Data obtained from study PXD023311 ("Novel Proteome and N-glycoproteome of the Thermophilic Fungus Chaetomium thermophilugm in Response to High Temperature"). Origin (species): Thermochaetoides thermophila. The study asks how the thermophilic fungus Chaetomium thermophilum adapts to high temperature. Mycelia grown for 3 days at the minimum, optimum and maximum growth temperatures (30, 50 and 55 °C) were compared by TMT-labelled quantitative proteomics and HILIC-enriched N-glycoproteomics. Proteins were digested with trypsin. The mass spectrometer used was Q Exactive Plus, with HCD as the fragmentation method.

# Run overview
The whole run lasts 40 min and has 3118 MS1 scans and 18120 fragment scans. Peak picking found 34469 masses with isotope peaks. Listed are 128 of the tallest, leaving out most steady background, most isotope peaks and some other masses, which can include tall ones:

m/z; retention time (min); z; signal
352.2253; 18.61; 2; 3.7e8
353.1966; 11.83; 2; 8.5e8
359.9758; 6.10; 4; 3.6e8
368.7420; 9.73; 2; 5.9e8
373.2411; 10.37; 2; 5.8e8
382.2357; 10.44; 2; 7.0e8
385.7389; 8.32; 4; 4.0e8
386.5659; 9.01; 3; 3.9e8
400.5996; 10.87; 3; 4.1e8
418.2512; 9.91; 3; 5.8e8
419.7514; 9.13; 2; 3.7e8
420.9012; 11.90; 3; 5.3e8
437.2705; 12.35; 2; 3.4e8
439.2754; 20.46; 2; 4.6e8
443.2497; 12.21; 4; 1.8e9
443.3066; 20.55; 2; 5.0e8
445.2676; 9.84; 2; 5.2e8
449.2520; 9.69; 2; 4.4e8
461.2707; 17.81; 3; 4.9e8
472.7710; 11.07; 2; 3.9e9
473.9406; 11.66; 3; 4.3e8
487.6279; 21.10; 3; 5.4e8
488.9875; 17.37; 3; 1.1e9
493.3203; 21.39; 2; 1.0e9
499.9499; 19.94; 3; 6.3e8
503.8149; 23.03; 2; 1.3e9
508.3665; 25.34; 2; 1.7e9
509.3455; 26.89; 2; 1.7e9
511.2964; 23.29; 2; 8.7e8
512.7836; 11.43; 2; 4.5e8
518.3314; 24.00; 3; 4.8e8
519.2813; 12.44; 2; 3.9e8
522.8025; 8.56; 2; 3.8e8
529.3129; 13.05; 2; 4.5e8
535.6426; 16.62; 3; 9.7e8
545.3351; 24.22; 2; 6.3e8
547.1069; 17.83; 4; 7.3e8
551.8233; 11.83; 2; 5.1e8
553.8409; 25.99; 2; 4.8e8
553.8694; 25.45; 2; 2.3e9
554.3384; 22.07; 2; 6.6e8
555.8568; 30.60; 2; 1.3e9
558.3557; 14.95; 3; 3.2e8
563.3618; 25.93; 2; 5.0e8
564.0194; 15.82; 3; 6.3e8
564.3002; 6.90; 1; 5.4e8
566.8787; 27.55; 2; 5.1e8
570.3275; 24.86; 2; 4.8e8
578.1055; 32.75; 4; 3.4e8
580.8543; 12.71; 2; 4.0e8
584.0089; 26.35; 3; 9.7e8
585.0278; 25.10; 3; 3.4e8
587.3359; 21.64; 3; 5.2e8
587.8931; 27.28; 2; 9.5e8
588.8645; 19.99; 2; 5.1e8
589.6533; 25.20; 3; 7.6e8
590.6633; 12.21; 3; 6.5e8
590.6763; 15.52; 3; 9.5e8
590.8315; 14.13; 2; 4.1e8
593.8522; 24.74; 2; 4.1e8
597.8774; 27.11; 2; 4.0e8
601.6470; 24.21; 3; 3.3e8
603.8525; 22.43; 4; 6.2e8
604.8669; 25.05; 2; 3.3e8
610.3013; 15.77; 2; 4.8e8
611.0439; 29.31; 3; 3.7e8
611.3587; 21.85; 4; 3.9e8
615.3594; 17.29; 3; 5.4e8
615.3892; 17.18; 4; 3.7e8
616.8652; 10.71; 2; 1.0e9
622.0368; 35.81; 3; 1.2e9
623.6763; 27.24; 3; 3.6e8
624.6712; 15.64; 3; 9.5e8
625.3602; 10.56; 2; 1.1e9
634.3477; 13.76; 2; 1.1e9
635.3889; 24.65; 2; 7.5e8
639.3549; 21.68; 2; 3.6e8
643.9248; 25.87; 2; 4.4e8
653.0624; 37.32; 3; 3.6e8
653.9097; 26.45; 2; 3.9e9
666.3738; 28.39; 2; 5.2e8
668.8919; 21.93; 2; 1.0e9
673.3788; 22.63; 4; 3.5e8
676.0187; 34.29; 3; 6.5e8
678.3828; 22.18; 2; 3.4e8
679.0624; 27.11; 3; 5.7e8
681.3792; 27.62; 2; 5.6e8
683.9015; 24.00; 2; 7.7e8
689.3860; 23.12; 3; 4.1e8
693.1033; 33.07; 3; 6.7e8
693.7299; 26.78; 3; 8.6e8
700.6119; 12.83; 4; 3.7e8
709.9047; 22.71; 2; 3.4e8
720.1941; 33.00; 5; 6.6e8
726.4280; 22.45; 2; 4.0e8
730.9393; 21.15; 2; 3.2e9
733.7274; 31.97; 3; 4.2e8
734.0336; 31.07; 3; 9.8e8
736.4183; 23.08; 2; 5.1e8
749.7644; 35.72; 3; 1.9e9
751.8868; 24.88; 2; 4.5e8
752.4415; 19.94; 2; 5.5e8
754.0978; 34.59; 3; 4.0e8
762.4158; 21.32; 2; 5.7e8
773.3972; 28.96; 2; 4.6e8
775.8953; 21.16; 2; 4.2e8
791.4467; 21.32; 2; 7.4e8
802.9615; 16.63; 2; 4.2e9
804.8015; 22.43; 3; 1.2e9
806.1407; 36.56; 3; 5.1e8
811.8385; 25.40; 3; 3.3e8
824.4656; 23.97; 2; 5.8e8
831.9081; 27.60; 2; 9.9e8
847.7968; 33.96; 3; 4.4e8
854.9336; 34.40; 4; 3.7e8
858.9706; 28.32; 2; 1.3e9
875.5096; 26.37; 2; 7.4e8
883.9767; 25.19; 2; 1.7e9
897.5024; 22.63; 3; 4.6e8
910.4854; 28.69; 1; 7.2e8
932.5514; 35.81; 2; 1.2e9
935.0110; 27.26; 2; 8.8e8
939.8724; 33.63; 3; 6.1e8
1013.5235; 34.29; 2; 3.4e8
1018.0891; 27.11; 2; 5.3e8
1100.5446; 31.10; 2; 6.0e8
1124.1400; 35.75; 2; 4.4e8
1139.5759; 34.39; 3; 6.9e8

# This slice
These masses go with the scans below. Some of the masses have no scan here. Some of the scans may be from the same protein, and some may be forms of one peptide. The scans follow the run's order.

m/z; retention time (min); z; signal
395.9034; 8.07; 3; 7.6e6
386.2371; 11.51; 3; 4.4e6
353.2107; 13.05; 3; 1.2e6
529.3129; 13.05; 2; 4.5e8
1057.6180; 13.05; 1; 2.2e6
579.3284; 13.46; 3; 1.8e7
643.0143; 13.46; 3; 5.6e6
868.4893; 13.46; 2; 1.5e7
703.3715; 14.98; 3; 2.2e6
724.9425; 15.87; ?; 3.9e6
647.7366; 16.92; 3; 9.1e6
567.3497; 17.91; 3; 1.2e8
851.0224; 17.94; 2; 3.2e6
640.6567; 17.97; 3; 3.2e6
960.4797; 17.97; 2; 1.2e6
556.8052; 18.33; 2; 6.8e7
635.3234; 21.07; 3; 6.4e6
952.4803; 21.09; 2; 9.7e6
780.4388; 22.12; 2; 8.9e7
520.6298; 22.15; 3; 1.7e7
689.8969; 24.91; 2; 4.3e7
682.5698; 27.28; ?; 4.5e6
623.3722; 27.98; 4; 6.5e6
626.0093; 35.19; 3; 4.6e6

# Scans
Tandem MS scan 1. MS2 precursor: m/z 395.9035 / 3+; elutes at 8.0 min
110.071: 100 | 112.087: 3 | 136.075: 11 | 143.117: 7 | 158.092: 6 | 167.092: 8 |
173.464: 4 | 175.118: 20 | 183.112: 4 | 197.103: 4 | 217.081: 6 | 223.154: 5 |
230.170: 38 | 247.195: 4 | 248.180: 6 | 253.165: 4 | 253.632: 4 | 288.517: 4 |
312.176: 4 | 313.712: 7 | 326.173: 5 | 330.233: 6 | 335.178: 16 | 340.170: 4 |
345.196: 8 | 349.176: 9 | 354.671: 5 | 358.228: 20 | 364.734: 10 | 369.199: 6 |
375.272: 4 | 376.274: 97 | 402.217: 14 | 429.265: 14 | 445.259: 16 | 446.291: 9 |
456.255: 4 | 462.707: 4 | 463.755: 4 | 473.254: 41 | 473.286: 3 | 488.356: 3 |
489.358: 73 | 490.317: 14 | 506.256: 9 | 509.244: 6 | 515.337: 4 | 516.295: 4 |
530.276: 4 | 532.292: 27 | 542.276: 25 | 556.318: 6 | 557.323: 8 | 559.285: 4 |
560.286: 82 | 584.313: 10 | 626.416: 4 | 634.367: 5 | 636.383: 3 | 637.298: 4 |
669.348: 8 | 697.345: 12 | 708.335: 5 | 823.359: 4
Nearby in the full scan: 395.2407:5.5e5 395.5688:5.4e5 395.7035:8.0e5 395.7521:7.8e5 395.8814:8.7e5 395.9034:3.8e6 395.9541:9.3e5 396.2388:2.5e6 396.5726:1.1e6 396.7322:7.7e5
Ions assigned:
y1 376.274
y2 489.358
y3 626.416
y3(2+) 313.712
b1 345.196
b2 402.217
b3 473.254
b4 560.286
b5 697.345
b5(2+) 349.176
b4-18 542.276
b5-18(2+) 340.170
a3 445.259
a4 532.292
a5 669.348
H immonium 110.071
intact tag 230.170
Candidates: {"[+229.1629]-DGASHIK[+229.1629]": "firm, 99%"}
From: alpha-glucosidase (CTHT_0064960, G0SG42, Chaetomium thermophilum)

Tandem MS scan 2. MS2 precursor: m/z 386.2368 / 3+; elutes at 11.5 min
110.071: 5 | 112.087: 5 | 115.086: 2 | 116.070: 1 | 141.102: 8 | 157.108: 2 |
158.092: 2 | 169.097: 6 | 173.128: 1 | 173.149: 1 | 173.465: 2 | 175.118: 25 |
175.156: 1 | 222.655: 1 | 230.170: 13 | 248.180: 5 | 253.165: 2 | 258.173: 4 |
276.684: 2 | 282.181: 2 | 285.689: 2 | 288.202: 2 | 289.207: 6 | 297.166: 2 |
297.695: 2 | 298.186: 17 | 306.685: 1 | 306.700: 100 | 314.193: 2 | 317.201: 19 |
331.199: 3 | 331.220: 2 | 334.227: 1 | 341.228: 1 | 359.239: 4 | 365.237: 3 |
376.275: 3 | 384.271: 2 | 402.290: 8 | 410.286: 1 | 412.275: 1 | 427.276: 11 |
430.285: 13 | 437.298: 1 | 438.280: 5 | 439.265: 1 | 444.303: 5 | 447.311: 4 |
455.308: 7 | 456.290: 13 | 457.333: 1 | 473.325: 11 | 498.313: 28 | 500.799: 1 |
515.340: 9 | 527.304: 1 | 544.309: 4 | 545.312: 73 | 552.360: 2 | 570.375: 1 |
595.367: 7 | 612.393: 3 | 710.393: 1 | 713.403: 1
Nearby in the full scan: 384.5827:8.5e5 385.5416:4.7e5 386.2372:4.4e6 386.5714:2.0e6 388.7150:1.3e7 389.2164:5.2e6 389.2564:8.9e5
Ions assigned:
y1 175.118
y2 331.220
y3 444.303
y3(2+) 222.655
y4 515.340
y4(2+) 258.173
y5 612.393
y5(2+) 306.700
b1 317.201
b2 430.285
b3 545.312
b5 713.403
y1-18 157.108
y1-17 158.092
y2-17 314.193
y3-17 427.276
y4-17 498.313
y5-17 595.367
y5-17(2+) 298.186
y6-17 710.393
b2-18 412.275
b3-18 527.304
a1 289.207
a2 402.290
int PA-28 141.102
int PA 169.097
int PAL 282.181
int ALR 341.228
int PALR 438.280
R-17 immonium 112.087
intact tag 230.170
Candidates: {"[+229.1629]-SIDPALRR": "firm, 99%"}
From: Putative cell division control protein (CTHT_0027280, G0S6Y2, Chaetomium thermophilum)

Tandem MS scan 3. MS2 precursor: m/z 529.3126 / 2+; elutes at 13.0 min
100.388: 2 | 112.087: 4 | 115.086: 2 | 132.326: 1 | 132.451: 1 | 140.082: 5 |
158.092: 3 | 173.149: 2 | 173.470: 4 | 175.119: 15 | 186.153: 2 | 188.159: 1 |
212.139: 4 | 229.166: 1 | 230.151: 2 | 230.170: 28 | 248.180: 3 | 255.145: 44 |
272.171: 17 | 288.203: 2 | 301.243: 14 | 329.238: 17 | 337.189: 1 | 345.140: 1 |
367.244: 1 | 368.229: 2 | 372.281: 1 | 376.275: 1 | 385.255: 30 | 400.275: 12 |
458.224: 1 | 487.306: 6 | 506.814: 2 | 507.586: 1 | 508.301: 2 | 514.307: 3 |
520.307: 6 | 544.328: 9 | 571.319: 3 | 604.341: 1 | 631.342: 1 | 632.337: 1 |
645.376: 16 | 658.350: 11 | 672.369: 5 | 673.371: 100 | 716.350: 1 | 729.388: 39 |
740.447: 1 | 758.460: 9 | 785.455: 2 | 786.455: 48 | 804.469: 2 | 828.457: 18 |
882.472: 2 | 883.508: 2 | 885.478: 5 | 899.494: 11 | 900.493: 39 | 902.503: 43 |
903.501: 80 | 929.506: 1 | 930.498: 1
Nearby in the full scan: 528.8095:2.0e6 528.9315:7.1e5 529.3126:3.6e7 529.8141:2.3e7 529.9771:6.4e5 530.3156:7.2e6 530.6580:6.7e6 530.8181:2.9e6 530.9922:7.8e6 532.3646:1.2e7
Ions assigned:
y1 175.119
y2 272.171
y3 385.255
y5 571.319
y6 658.350
y7 729.388
b1 329.238
b2 400.275
b3 487.306
b4 544.328
b5 673.371
b6 786.455
b7 883.508
y1-17 158.092
y2-17 255.145
y3-18 367.244
y3-17 368.229
a1 301.243
a2 372.281
a5 645.376
a6 758.460
prec-18(2+) 520.307
int ASGE 345.140
R-17 immonium 112.087
intact tag 230.170
Candidates: {"[+229.1629]-VASGEIPR": "firm, 99%"}
From: Serine hydroxymethyltransferase (CTHT_0016310, G0S282, Chaetomium thermophilum)

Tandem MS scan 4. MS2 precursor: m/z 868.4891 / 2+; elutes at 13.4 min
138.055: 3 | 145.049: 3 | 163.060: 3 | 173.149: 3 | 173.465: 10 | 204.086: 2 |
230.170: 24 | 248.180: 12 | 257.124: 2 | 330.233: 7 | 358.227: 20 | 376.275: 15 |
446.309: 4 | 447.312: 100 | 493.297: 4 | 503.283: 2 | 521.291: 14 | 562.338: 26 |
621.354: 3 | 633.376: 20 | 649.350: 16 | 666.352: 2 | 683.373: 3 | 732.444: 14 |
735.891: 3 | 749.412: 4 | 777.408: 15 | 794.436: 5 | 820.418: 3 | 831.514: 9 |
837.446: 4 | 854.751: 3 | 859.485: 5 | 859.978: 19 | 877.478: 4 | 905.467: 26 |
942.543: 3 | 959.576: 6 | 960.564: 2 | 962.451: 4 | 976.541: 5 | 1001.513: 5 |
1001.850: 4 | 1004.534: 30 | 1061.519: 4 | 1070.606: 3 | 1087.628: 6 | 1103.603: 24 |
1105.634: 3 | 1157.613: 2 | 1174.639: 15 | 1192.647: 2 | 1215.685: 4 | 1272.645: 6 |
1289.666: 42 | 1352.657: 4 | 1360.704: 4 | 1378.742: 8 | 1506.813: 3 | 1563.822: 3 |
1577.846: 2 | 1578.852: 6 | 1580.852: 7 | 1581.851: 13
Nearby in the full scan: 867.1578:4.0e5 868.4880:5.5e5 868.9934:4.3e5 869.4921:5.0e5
Ions assigned:
y1 376.275
y2 447.312
y3 562.338
y4 633.376
y5 732.444
y6 831.514
y7 959.576
y8 1087.628
y9 1215.685
y10 1378.742
b1 358.227
b2 521.291
b3 649.350
b4 777.408
b5 905.467
b6 1004.534
b7 1103.603
b8 1174.639
b9 1289.666
b10 1360.704
y7-17 942.543
y8-17 1070.606
b2-18 503.283
b8-17 1157.613
b9-17 1272.645
a1 330.233
a2 493.297
a3 621.354
a4 749.412
a6 976.541
prec-18(2+) 859.485
prec-17(2+) 859.978
int QQ 257.124
intact tag 230.170
Candidates: {"[+229.1629]-QYQQQVVAN[+0.9840]AK[+229.1629]": "firm, 99%"}
From: Serine hydroxymethyltransferase (CTHT_0016310, G0S282, Chaetomium thermophilum)

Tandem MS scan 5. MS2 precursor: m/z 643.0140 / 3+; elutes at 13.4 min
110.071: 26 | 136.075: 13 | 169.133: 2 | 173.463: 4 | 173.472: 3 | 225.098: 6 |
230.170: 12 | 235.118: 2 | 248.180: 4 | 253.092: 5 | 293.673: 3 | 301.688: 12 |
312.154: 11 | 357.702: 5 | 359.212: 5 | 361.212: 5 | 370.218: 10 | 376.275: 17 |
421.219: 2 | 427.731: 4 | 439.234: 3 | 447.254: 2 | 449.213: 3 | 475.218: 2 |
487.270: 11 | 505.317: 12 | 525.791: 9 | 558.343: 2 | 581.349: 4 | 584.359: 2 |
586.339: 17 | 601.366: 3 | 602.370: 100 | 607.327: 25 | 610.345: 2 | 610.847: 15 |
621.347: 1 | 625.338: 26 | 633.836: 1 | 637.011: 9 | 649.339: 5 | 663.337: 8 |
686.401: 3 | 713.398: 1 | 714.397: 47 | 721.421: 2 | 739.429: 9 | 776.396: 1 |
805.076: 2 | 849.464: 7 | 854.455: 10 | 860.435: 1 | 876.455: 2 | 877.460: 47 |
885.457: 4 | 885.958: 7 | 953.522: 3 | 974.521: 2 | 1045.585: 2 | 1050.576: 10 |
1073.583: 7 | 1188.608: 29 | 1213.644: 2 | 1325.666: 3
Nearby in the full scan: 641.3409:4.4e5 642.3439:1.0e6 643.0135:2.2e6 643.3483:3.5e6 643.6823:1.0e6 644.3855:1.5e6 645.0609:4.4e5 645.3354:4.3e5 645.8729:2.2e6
Ions assigned:
y1 376.275
y2 505.317
y3 602.370
y3(2+) 301.688
y4 739.429
y4(2+) 370.218
y5 854.455
y5(2+) 427.731
y6 953.522
y7 1050.576
y7(2+) 525.791
y8 1213.644
y8(2+) 607.327
b1 359.212
b2 487.270
b3 586.339
b4 714.397
b5 877.460
b6 974.521
b7 1073.583
b8 1188.608
b9 1325.666
b9(2+) 663.337
y3-18 584.359
y4-18 721.421
y4-18(2+) 361.212
b5-17 860.435
a3 558.343
a4 686.401
a5 849.464
a7 1045.585
prec-18(3+) 637.011
int DH-28 225.098
int HP 235.118
int DH 253.092
int PVD 312.154
int PVDH 449.213
int YPVD 475.218
H immonium 110.071
Y immonium 136.075
intact tag 230.170
Candidates: {"[+229.1629]-EQVQYPVDHPEK[+229.1629]": "firm, 99%"}
From: Putative cell division control protein (CTHT_0027280, G0S6Y2, Chaetomium thermophilum)

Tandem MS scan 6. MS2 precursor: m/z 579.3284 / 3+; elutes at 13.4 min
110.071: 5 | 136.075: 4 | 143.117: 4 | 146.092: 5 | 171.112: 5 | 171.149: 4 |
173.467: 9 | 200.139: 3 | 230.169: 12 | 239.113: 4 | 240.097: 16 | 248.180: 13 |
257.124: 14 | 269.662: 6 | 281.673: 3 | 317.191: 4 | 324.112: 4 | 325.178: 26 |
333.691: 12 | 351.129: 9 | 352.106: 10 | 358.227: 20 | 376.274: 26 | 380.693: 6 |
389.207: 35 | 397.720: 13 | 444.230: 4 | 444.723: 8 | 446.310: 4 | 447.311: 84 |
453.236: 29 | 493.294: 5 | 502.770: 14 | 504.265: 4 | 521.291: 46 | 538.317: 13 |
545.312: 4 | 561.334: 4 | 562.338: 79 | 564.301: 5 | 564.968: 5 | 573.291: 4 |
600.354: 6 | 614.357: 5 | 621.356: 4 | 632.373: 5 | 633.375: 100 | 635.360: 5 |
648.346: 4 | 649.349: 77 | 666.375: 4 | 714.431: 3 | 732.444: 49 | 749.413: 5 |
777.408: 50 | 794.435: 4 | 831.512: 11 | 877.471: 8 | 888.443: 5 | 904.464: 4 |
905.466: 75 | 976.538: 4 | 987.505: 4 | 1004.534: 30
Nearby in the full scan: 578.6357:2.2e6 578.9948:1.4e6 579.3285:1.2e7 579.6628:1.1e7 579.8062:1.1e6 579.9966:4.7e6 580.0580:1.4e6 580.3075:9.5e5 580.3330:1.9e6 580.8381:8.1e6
The same neutral mass as scan 4, at another charge and at about the same time. Shared peaks include that scan's b5, b6, y1, y2, y3, y4, y5 and y6.
Ions assigned:
y1 376.274
y2 447.311
y3 562.338
y3(2+) 281.673
y4 633.375
y4(2+) 317.191
y5 732.444
y6 831.512
b1 358.227
b2 521.291
b3 649.349
b4 777.408
b5 905.466
b6 1004.534
y3-17 545.312
b2-17 504.265
b5-17 888.443
b6-17 987.505
a2 493.294
a3 621.356
a4 749.413
a5 877.471
a6 976.538
int VA-28 143.117
int VA 171.112
int QQ 257.124
Y immonium 136.075
intact tag 230.169
Candidates: {"[+229.1629]-QYQQQVVAN[+0.9840]AK[+229.1629]": "firm, 99%"}
From: Serine hydroxymethyltransferase (CTHT_0016310, G0S282, Chaetomium thermophilum)

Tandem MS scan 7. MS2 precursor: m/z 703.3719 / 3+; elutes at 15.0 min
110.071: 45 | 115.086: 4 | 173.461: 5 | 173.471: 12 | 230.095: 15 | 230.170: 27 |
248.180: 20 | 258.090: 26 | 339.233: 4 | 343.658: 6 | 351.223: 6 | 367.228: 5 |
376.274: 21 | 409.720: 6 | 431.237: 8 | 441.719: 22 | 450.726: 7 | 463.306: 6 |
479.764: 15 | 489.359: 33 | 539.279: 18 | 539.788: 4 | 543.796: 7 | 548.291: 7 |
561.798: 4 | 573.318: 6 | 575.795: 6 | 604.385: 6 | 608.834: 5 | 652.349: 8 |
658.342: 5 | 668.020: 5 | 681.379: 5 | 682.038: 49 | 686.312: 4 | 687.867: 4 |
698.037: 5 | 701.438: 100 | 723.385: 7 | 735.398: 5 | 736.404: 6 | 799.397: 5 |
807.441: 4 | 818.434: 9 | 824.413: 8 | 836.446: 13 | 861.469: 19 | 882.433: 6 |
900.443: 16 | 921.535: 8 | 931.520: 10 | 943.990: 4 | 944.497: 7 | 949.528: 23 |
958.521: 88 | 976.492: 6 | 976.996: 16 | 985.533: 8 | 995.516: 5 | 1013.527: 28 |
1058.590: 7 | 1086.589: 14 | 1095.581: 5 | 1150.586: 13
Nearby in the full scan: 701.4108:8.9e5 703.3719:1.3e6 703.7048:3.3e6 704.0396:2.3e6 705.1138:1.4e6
Ions assigned:
y1 376.274
y2 489.359
y3 604.385
y4 701.438
y4(2+) 351.223
y5 861.469
y5(2+) 431.237
y6 958.521
y6(2+) 479.764
y7 1095.581
y7(2+) 548.291
b1 367.228
b3 539.279
b4 686.312
b4(2+) 343.658
b5 799.397
b6 900.443
b6(2+) 450.726
b7 1013.527
b8 1150.586
b8(2+) 575.795
b5-64 735.398
b6-64 836.446
b6-18 882.433
b6-18(2+) 441.719
b7-64 949.528
b7-18 995.516
b8-64 1086.589
a1 339.233
a7 985.533
prec-64(3+) 682.038
int PC[+57.0215]-28 230.095
int PC[+57.0215] 258.090
H immonium 110.071
intact tag 230.170
Candidates: {"[+229.1629]-HGDM[+15.9949]ITIHPC[+57.0215]PDIK[+229.1629]": "firm, 99%"}
From: Putative cell division control protein (CTHT_0027280, G0S6Y2, Chaetomium thermophilum)

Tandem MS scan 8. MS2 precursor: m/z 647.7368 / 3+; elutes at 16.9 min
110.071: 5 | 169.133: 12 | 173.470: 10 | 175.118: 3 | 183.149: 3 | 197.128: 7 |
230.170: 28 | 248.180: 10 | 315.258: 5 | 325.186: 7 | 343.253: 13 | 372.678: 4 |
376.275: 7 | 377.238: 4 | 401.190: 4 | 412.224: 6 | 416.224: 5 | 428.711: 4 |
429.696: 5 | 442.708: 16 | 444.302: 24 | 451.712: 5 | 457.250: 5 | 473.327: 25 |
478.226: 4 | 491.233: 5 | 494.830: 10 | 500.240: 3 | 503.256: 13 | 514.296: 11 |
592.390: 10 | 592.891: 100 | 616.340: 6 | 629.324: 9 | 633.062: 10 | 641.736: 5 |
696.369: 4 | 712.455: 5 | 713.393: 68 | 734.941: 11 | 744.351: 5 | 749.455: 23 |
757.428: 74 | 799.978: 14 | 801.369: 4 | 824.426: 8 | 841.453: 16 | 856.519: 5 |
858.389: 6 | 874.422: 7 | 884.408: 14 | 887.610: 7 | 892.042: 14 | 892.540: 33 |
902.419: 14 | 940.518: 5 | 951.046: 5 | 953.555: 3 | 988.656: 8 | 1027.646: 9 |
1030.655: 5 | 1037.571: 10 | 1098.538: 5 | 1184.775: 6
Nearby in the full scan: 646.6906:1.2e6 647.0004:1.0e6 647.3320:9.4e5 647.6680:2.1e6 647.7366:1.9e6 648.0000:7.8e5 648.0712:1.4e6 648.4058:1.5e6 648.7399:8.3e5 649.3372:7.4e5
Ions assigned:
y1 376.275
y2 473.327
y4 887.610
y5 988.656
y5(2+) 494.830
y7 1184.775
y7(2+) 592.891
y10(2+) 749.455
y11(2+) 799.978
b1 343.253
b2 444.302
b5 757.428
b7 953.555
b10(2+) 734.941
a1 315.258
prec-18(3+) 641.736
int PV-28 169.133
int PV 197.128
int PVTGK[+229.1629] 712.455
intact tag 230.170
Candidates: {"[+229.1629]-LTPTDPVTGK[+229.1629]PK[+229.1629]": "firm, 99%"}
From: Putative mitochondrial carnitine protein (CTHT_0035320, G0S6R4, Chaetomium thermophilum)

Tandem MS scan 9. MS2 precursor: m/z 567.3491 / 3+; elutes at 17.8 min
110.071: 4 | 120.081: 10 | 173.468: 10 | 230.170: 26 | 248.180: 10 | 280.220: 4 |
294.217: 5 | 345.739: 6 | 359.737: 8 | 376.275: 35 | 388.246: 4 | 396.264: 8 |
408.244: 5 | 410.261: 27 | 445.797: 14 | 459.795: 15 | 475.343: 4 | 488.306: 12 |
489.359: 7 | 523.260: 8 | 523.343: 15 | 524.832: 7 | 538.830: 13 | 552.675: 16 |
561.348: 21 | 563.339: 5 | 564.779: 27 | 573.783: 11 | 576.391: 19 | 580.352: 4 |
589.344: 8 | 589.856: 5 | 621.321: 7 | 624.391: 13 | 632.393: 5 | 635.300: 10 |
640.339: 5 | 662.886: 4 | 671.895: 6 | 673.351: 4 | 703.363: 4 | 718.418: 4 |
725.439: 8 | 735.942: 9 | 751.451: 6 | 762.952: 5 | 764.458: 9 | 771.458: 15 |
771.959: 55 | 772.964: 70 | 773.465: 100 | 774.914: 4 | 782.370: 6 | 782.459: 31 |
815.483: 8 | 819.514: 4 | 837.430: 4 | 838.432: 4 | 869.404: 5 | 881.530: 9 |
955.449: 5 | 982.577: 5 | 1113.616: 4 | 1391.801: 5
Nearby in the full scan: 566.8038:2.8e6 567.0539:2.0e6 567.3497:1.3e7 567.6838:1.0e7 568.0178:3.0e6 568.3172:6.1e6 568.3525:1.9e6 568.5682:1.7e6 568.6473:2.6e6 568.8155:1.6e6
Ions assigned:
y1 376.275
y2 523.343
y3 624.391
y4 725.439
y5 782.459
y6 881.530
y7 982.577
y8 1113.616
b1(2+) 294.217
b2(2+) 359.737
b3 819.514
b3(2+) 410.261
b4(2+) 459.795
b5(2+) 488.306
b6(2+) 538.830
b8(2+) 662.886
b7-18(2+) 580.352
prec-18(3+) 561.348
F immonium 120.081
intact tag 230.170
Candidates: {"[+229.1629]-K[+229.1629]MTVGTTFK[+229.1629]": "firm, 99%"}
From: Putative mitochondrial carrier protein (CTHT_0008520, G0S028, Chaetomium thermophilum)

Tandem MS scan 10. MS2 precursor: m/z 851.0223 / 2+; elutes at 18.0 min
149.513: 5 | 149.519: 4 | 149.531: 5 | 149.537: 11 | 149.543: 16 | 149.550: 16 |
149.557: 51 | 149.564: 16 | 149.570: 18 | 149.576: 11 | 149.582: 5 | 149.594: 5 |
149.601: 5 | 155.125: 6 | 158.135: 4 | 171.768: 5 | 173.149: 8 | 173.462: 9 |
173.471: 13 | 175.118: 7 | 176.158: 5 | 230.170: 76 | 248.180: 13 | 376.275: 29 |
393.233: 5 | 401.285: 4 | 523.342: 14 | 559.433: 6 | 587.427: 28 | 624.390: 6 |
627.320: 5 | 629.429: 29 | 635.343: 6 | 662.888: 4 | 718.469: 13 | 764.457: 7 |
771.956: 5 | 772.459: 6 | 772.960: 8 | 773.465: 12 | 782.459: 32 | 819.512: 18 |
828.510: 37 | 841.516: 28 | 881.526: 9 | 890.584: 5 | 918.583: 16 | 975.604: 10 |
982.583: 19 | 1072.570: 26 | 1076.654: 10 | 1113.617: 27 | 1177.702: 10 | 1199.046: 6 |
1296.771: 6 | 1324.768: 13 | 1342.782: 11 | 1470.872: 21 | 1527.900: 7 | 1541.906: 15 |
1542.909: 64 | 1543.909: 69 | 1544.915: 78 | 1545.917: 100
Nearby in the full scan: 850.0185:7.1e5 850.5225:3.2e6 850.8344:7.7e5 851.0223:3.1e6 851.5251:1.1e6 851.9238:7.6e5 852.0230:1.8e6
Ions assigned:
y1 376.275
y2 523.342
y3 624.390
y5 782.459
y6 881.526
y7 982.583
y8 1113.617
b1 587.427
b2 718.469
b3 819.512
b4 918.583
b5 975.604
b6 1076.654
b7 1177.702
b8 1324.768
b8(2+) 662.888
a1 559.433
a4 890.584
a8 1296.771
prec-18(2+) 841.516
intact tag 230.170
Candidates: {"[+229.1629]-K[+229.1629]MTVGTTFK[+229.1629] selected as M+1": "firm, 99%"}
From: Putative mitochondrial carrier protein (CTHT_0008520, G0S028, Chaetomium thermophilum)

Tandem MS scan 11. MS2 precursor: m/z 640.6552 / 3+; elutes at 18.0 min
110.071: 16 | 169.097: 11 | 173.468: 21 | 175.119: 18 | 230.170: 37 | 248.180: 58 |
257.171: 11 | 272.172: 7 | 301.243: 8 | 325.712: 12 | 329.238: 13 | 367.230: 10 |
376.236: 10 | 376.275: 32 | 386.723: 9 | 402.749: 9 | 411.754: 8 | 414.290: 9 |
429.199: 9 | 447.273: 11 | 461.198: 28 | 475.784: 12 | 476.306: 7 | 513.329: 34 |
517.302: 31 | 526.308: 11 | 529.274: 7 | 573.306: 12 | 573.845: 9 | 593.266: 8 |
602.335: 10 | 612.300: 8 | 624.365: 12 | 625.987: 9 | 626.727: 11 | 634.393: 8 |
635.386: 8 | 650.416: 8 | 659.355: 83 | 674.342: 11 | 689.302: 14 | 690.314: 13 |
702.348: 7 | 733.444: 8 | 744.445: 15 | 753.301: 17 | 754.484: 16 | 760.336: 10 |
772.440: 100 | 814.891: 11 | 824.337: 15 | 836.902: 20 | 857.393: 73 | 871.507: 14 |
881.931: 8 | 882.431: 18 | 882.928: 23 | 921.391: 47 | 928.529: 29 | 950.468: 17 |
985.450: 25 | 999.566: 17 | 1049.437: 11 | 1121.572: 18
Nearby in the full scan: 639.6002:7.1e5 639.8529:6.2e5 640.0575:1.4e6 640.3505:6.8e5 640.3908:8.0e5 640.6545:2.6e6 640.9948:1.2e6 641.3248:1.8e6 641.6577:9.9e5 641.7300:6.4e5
Ions assigned:
y1 175.119
y5 593.266
y6 753.301
y7 824.337
y8 921.391
y8(2+) 461.198
b4 602.335
b5 659.355
b6 772.440
b7 871.507
b8 928.529
b9 999.566
y5-64 529.274
y6-64 689.302
y7-64 760.336
y8-64 857.393
y8-64(2+) 429.199
y10-64 985.450
a6 744.445
intact tag 230.170
Candidates: {"[+229.1629]-SVGEGLVGAPAC[+57.0215]GDVM[+15.9949]R": "firm, 98%"}
From: Iron-sulfur cluster assembly protein (CTHT_0047420, G0S9W5, Chaetomium thermophilum)

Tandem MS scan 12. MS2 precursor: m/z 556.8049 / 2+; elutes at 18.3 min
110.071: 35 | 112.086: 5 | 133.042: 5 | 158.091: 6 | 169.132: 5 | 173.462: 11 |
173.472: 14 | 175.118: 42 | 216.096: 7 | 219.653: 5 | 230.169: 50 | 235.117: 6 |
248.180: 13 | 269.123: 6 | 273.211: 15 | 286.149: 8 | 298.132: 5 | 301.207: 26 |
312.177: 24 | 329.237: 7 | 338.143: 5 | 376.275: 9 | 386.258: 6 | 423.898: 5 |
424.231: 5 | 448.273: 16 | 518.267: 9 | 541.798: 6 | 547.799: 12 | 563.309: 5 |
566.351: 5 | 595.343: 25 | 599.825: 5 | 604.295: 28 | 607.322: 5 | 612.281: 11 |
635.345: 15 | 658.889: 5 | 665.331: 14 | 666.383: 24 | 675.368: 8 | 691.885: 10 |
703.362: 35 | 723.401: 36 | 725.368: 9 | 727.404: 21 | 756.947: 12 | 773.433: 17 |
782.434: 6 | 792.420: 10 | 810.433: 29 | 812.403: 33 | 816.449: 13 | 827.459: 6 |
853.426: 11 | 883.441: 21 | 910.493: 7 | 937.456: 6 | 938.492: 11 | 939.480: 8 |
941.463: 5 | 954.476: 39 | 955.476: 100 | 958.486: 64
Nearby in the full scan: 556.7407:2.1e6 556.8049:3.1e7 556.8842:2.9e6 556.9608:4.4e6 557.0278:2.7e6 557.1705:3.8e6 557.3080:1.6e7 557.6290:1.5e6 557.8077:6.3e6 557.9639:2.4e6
Ions assigned:
y1 175.118
y5 518.267
y6 665.331
y7 812.403
b1 301.207
b2 448.273
b3 595.343
b4 666.383
b5 723.401
b6 810.433
b7 938.492
y1-17 158.091
y2-17 286.149
b6-18 792.420
a1 273.211
a6 782.434
a7 910.493
prec-18(2+) 547.799
int AGS 216.096
R-17 immonium 112.086
intact tag 230.169
Candidates: {"[+229.1629]-AFFAGSQR": "firm, 99%"}
From: alpha-glucosidase (CTHT_0064960, G0SG42, Chaetomium thermophilum)
Probably mixed in: [+229.1629]-GMGEVIQLQGDHR (3+, m/z 556.96): y2 312.177, b4 604.295, y5 612.281, b5 703.362, y6 725.368, b6 816.449, y7 853.426

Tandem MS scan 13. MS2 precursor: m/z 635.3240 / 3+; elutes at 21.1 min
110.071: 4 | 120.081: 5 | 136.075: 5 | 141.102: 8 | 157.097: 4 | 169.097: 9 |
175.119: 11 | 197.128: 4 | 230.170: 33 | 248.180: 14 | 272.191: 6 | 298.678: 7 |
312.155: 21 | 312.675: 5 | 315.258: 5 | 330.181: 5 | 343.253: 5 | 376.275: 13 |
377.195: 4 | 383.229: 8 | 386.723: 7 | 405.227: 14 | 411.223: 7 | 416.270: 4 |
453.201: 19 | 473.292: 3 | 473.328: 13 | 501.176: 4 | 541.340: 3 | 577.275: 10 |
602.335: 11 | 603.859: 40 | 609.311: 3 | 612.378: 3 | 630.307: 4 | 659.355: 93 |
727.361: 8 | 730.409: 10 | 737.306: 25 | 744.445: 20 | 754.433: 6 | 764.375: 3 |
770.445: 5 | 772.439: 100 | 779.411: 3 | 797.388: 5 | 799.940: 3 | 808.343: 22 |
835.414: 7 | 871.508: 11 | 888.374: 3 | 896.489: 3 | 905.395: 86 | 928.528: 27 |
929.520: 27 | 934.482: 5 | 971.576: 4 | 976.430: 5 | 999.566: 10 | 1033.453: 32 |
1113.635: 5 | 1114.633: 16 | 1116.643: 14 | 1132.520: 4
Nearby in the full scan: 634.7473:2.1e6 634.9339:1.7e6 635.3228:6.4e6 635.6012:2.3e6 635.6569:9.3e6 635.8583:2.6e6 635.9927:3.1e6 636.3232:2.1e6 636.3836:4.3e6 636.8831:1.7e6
Compared with scan 11, this peptide measures about 15.99 Da lighter. The peaks in common include scan 11's b4, b5, b6, b7, b8, b9 and y1. Shifted by that mass, divided by the ion's charge: scan 11's y5 to 577.275, y6 to 737.306, y7 to 808.343, y8 to 905.395, y8(2+) to 453.201.
Ions assigned:
y1 175.119
y3 405.227
y5 577.275
y6 737.306
y7 808.343
y8 905.395
y8(2+) 453.201
y9 976.430
y10 1033.453
y11 1132.520
b2 416.270
b3 473.292
b4 602.335
b5 659.355
b6 772.439
b7 871.508
b8 928.528
b9 999.566
y8-17 888.374
b6-18 754.433
a6 744.445
a9 971.576
int AP-28 141.102
int VG 157.097
int AP 169.097
int PAC[+57.0215]GD 501.176
intact tag 230.170
Candidates: {"[+229.1629]-SVGEGLVGAPAC[+57.0215]GDVMR": "firm, 99%"}
From: Iron-sulfur cluster assembly protein (CTHT_0047420, G0S9W5, Chaetomium thermophilum)

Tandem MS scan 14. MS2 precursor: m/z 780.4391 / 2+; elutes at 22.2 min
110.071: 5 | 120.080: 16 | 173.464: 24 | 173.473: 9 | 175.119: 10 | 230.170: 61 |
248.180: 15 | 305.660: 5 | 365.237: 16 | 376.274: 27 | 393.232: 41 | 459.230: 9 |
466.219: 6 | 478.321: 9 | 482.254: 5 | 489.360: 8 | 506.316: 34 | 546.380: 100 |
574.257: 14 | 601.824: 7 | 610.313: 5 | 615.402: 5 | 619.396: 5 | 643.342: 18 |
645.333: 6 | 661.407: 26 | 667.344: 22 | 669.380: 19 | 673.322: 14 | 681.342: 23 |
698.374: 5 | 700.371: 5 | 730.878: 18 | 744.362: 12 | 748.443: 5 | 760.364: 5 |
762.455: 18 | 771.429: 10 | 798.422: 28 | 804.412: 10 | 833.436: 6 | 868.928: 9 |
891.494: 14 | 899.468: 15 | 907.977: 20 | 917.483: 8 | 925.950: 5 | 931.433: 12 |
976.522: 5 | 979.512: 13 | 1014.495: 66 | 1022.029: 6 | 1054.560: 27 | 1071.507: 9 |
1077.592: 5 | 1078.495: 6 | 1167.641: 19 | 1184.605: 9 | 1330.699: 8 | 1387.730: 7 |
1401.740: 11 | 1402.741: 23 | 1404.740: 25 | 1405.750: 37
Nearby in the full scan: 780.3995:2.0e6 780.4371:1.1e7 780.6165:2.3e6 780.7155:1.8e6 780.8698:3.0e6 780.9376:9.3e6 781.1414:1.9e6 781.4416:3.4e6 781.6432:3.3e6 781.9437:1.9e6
Ions assigned:
y1 376.274
y2 489.360
y3 546.380
y4 661.407
y5 762.455
y6 891.494
y7 1054.560
y8 1167.641
b1 393.232
b2 506.316
b3 669.380
b4 798.422
b5 899.468
b6 1014.495
b7 1071.507
b8 1184.605
a1 365.237
a2 478.321
prec-18(2+) 771.429
intact tag 230.170
Candidates: {"[+229.1629]-YIYETN[+0.9840]GIK[+229.1629]": "firm, 99%"}
From: Putative mitochondrial carrier protein (CTHT_0008520, G0S028, Chaetomium thermophilum)

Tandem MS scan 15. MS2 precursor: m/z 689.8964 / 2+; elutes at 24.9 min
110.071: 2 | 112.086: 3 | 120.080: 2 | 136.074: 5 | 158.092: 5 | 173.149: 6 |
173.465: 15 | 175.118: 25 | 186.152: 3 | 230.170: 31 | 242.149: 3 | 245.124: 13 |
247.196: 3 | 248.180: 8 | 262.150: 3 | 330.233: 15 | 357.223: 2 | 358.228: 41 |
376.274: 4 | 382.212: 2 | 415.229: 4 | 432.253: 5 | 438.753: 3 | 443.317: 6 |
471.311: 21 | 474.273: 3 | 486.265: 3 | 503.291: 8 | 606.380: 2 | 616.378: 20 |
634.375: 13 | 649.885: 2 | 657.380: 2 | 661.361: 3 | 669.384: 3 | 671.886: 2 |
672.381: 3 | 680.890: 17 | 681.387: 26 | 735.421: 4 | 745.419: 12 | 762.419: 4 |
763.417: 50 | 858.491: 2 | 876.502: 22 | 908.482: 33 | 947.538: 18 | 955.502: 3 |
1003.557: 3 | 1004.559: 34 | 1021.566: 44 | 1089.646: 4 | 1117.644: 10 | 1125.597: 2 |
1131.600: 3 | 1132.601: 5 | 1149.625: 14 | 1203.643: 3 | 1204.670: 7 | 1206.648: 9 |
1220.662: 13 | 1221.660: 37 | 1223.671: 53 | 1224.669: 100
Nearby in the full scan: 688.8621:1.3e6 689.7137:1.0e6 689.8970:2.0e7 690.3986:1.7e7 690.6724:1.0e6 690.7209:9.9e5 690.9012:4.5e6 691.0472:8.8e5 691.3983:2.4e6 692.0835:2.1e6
Ions assigned:
y1 175.118
y2 262.150
y4 432.253
y5 503.291
y6 616.378
y7 745.419
y8 908.482
y9 1021.566
b1 358.228
b2 471.311
b3 634.375
b4 763.417
b5 876.502
b6 947.538
b7 1004.559
b8 1117.644
b9 1204.670
y1-17 158.092
y2-17 245.124
y3-18 357.223
y4-17 415.229
y5-17 486.265
y9-18 1003.557
b5-18 858.491
a1 330.233
a2 443.317
a3 606.380
a4 735.421
a8 1089.646
prec-18(2+) 680.890
prec-17(2+) 681.387
int IAG 242.149
R-17 immonium 112.086
Y immonium 136.074
intact tag 230.170
Candidates: {"[+229.1629]-QLYEIAGLSR": "firm, 99%"}
From: Peptide hydrolase (CTHT_0037000, G0S7N9, Chaetomium thermophilum)

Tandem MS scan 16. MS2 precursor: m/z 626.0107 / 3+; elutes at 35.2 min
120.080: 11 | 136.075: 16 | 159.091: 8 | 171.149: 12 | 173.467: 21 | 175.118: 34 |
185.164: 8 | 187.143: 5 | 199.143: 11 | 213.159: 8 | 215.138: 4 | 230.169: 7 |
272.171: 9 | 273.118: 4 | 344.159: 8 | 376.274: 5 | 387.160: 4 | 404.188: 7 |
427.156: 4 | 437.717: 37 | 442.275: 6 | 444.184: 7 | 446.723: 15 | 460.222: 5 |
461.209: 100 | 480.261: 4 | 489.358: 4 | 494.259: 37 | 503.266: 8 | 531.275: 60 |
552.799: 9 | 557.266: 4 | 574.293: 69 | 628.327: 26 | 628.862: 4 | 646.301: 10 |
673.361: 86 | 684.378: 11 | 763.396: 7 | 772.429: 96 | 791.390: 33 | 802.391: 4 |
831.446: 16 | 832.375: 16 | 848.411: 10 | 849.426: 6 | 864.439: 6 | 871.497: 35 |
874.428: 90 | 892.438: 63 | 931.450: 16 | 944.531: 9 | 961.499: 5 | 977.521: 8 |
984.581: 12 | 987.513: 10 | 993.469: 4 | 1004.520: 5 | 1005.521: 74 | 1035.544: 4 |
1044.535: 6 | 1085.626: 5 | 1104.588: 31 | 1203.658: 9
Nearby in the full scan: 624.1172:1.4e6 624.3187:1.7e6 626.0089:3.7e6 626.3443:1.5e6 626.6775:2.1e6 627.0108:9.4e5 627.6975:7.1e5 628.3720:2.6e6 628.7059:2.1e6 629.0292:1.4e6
Ions assigned:
y1 175.118
y3 404.188
y4 461.209
y5 574.293
y6 673.361
y7 772.429
y8 871.497
y9 984.581
y10 1085.626
b2 531.275
b3 628.327
b4 791.390
b5 892.438
b6 1005.521
b7 1104.588
b8 1203.658
y2-17 273.118
y3-17 387.160
y4-17 444.184
y5-17 557.266
b5-18 874.428
b6-18 987.513
a4 763.396
a5 864.439
a6 977.521
int VV-28 171.149
int LV-28 185.164
int TL-28 187.143
int VV 199.143
int LV 213.159
int TL 215.138
Y immonium 136.075
W immonium 159.091
intact tag 230.169
Candidates: {"[+229.1629]-WDPYTLVVVLGNDR": "firm, 99%"}
From: alpha-glucosidase (CTHT_0064960, G0SG42, Chaetomium thermophilum)
Probably mixed in: [+229.1629]-DDWWVIFNQAVPR (3+, m/z 625.66): y2 272.171, y4 442.275, b2 460.222, b3 646.301, y6 684.378, y7 831.446, b4 832.375, b5 931.450, y8 944.531, b6 1044.535

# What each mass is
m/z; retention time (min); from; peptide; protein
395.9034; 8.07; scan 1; [+229.1629]-DGASHIK[+229.1629]; alpha-glucosidase (G0SG42)
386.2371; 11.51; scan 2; [+229.1629]-SIDPALRR; Putative cell division control protein (G0S6Y2)
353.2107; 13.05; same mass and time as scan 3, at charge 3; [+229.1629]-VASGEIPR; Serine hydroxymethyltransferase (G0S282)
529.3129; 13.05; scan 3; [+229.1629]-VASGEIPR; Serine hydroxymethyltransferase (G0S282)
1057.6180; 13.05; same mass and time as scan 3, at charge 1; [+229.1629]-VASGEIPR; Serine hydroxymethyltransferase (G0S282)
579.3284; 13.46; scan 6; [+229.1629]-QYQQQVVAN[+0.9840]AK[+229.1629]; Serine hydroxymethyltransferase (G0S282)
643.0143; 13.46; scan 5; [+229.1629]-EQVQYPVDHPEK[+229.1629]; Putative cell division control protein (G0S6Y2)
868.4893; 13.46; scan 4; [+229.1629]-QYQQQVVAN[+0.9840]AK[+229.1629]; Serine hydroxymethyltransferase (G0S282)
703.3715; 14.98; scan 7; [+229.1629]-HGDM[+15.9949]ITIHPC[+57.0215]PDIK[+229.1629]; Putative cell division control protein (G0S6Y2)
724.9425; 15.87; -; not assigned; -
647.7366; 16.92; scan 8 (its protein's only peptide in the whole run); [+229.1629]-LTPTDPVTGK[+229.1629]PK[+229.1629]; Putative mitochondrial carnitine protein (G0S6R4) (rests on one peptide)
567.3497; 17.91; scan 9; [+229.1629]-K[+229.1629]MTVGTTFK[+229.1629]; Putative mitochondrial carrier protein (G0S028)
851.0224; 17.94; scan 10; [+229.1629]-K[+229.1629]MTVGTTFK[+229.1629] selected as M+1; Putative mitochondrial carrier protein (G0S028)
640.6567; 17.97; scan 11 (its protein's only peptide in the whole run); [+229.1629]-SVGEGLVGAPAC[+57.0215]GDVM[+15.9949]R; Iron-sulfur cluster assembly protein (G0S9W5) (rests on one peptide)
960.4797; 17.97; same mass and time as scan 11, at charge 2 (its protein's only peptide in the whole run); [+229.1629]-SVGEGLVGAPAC[+57.0215]GDVM[+15.9949]R; Iron-sulfur cluster assembly protein (G0S9W5) (rests on one peptide)
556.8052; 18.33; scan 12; [+229.1629]-AFFAGSQR; alpha-glucosidase (G0SG42)
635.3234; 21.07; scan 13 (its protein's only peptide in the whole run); [+229.1629]-SVGEGLVGAPAC[+57.0215]GDVMR; Iron-sulfur cluster assembly protein (G0S9W5) (rests on one peptide)
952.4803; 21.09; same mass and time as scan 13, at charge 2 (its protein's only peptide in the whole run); [+229.1629]-SVGEGLVGAPAC[+57.0215]GDVMR; Iron-sulfur cluster assembly protein (G0S9W5) (rests on one peptide)
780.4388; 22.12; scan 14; [+229.1629]-YIYETN[+0.9840]GIK[+229.1629]; Putative mitochondrial carrier protein (G0S028)
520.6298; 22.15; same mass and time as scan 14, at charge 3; [+229.1629]-YIYETN[+0.9840]GIK[+229.1629]; Putative mitochondrial carrier protein (G0S028)
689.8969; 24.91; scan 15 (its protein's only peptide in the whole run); [+229.1629]-QLYEIAGLSR; Peptide hydrolase (G0S7N9) (rests on one peptide)
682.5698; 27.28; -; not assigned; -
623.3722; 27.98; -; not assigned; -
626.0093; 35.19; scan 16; [+229.1629]-WDPYTLVVVLGNDR; alpha-glucosidase (G0SG42)

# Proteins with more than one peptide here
- Scans 1, 12 and 16: 3 peptides of alpha-glucosidase (CTHT_0064960, G0SG42, Chaetomium thermophilum). These scans cover residues 189-195, 618-625 and 842-855 of its 977 residues.
- Scans 2, 5 and 7: 3 peptides of Putative cell division control protein (CTHT_0027280, G0S6Y2, Chaetomium thermophilum). These scans cover residues 112-125, 368-375 and 508-519 of its 819 residues.
- Scans 3, 4 and 6: 2 peptides of Serine hydroxymethyltransferase (CTHT_0016310, G0S282, Chaetomium thermophilum). These scans cover residues 325-335 and 452-459 of its 487 residues.
- Scans 9, 10 and 14: 2 peptides of Putative mitochondrial carrier protein (CTHT_0008520, G0S028, Chaetomium thermophilum). These scans cover residues 255-272 of its 315 residues.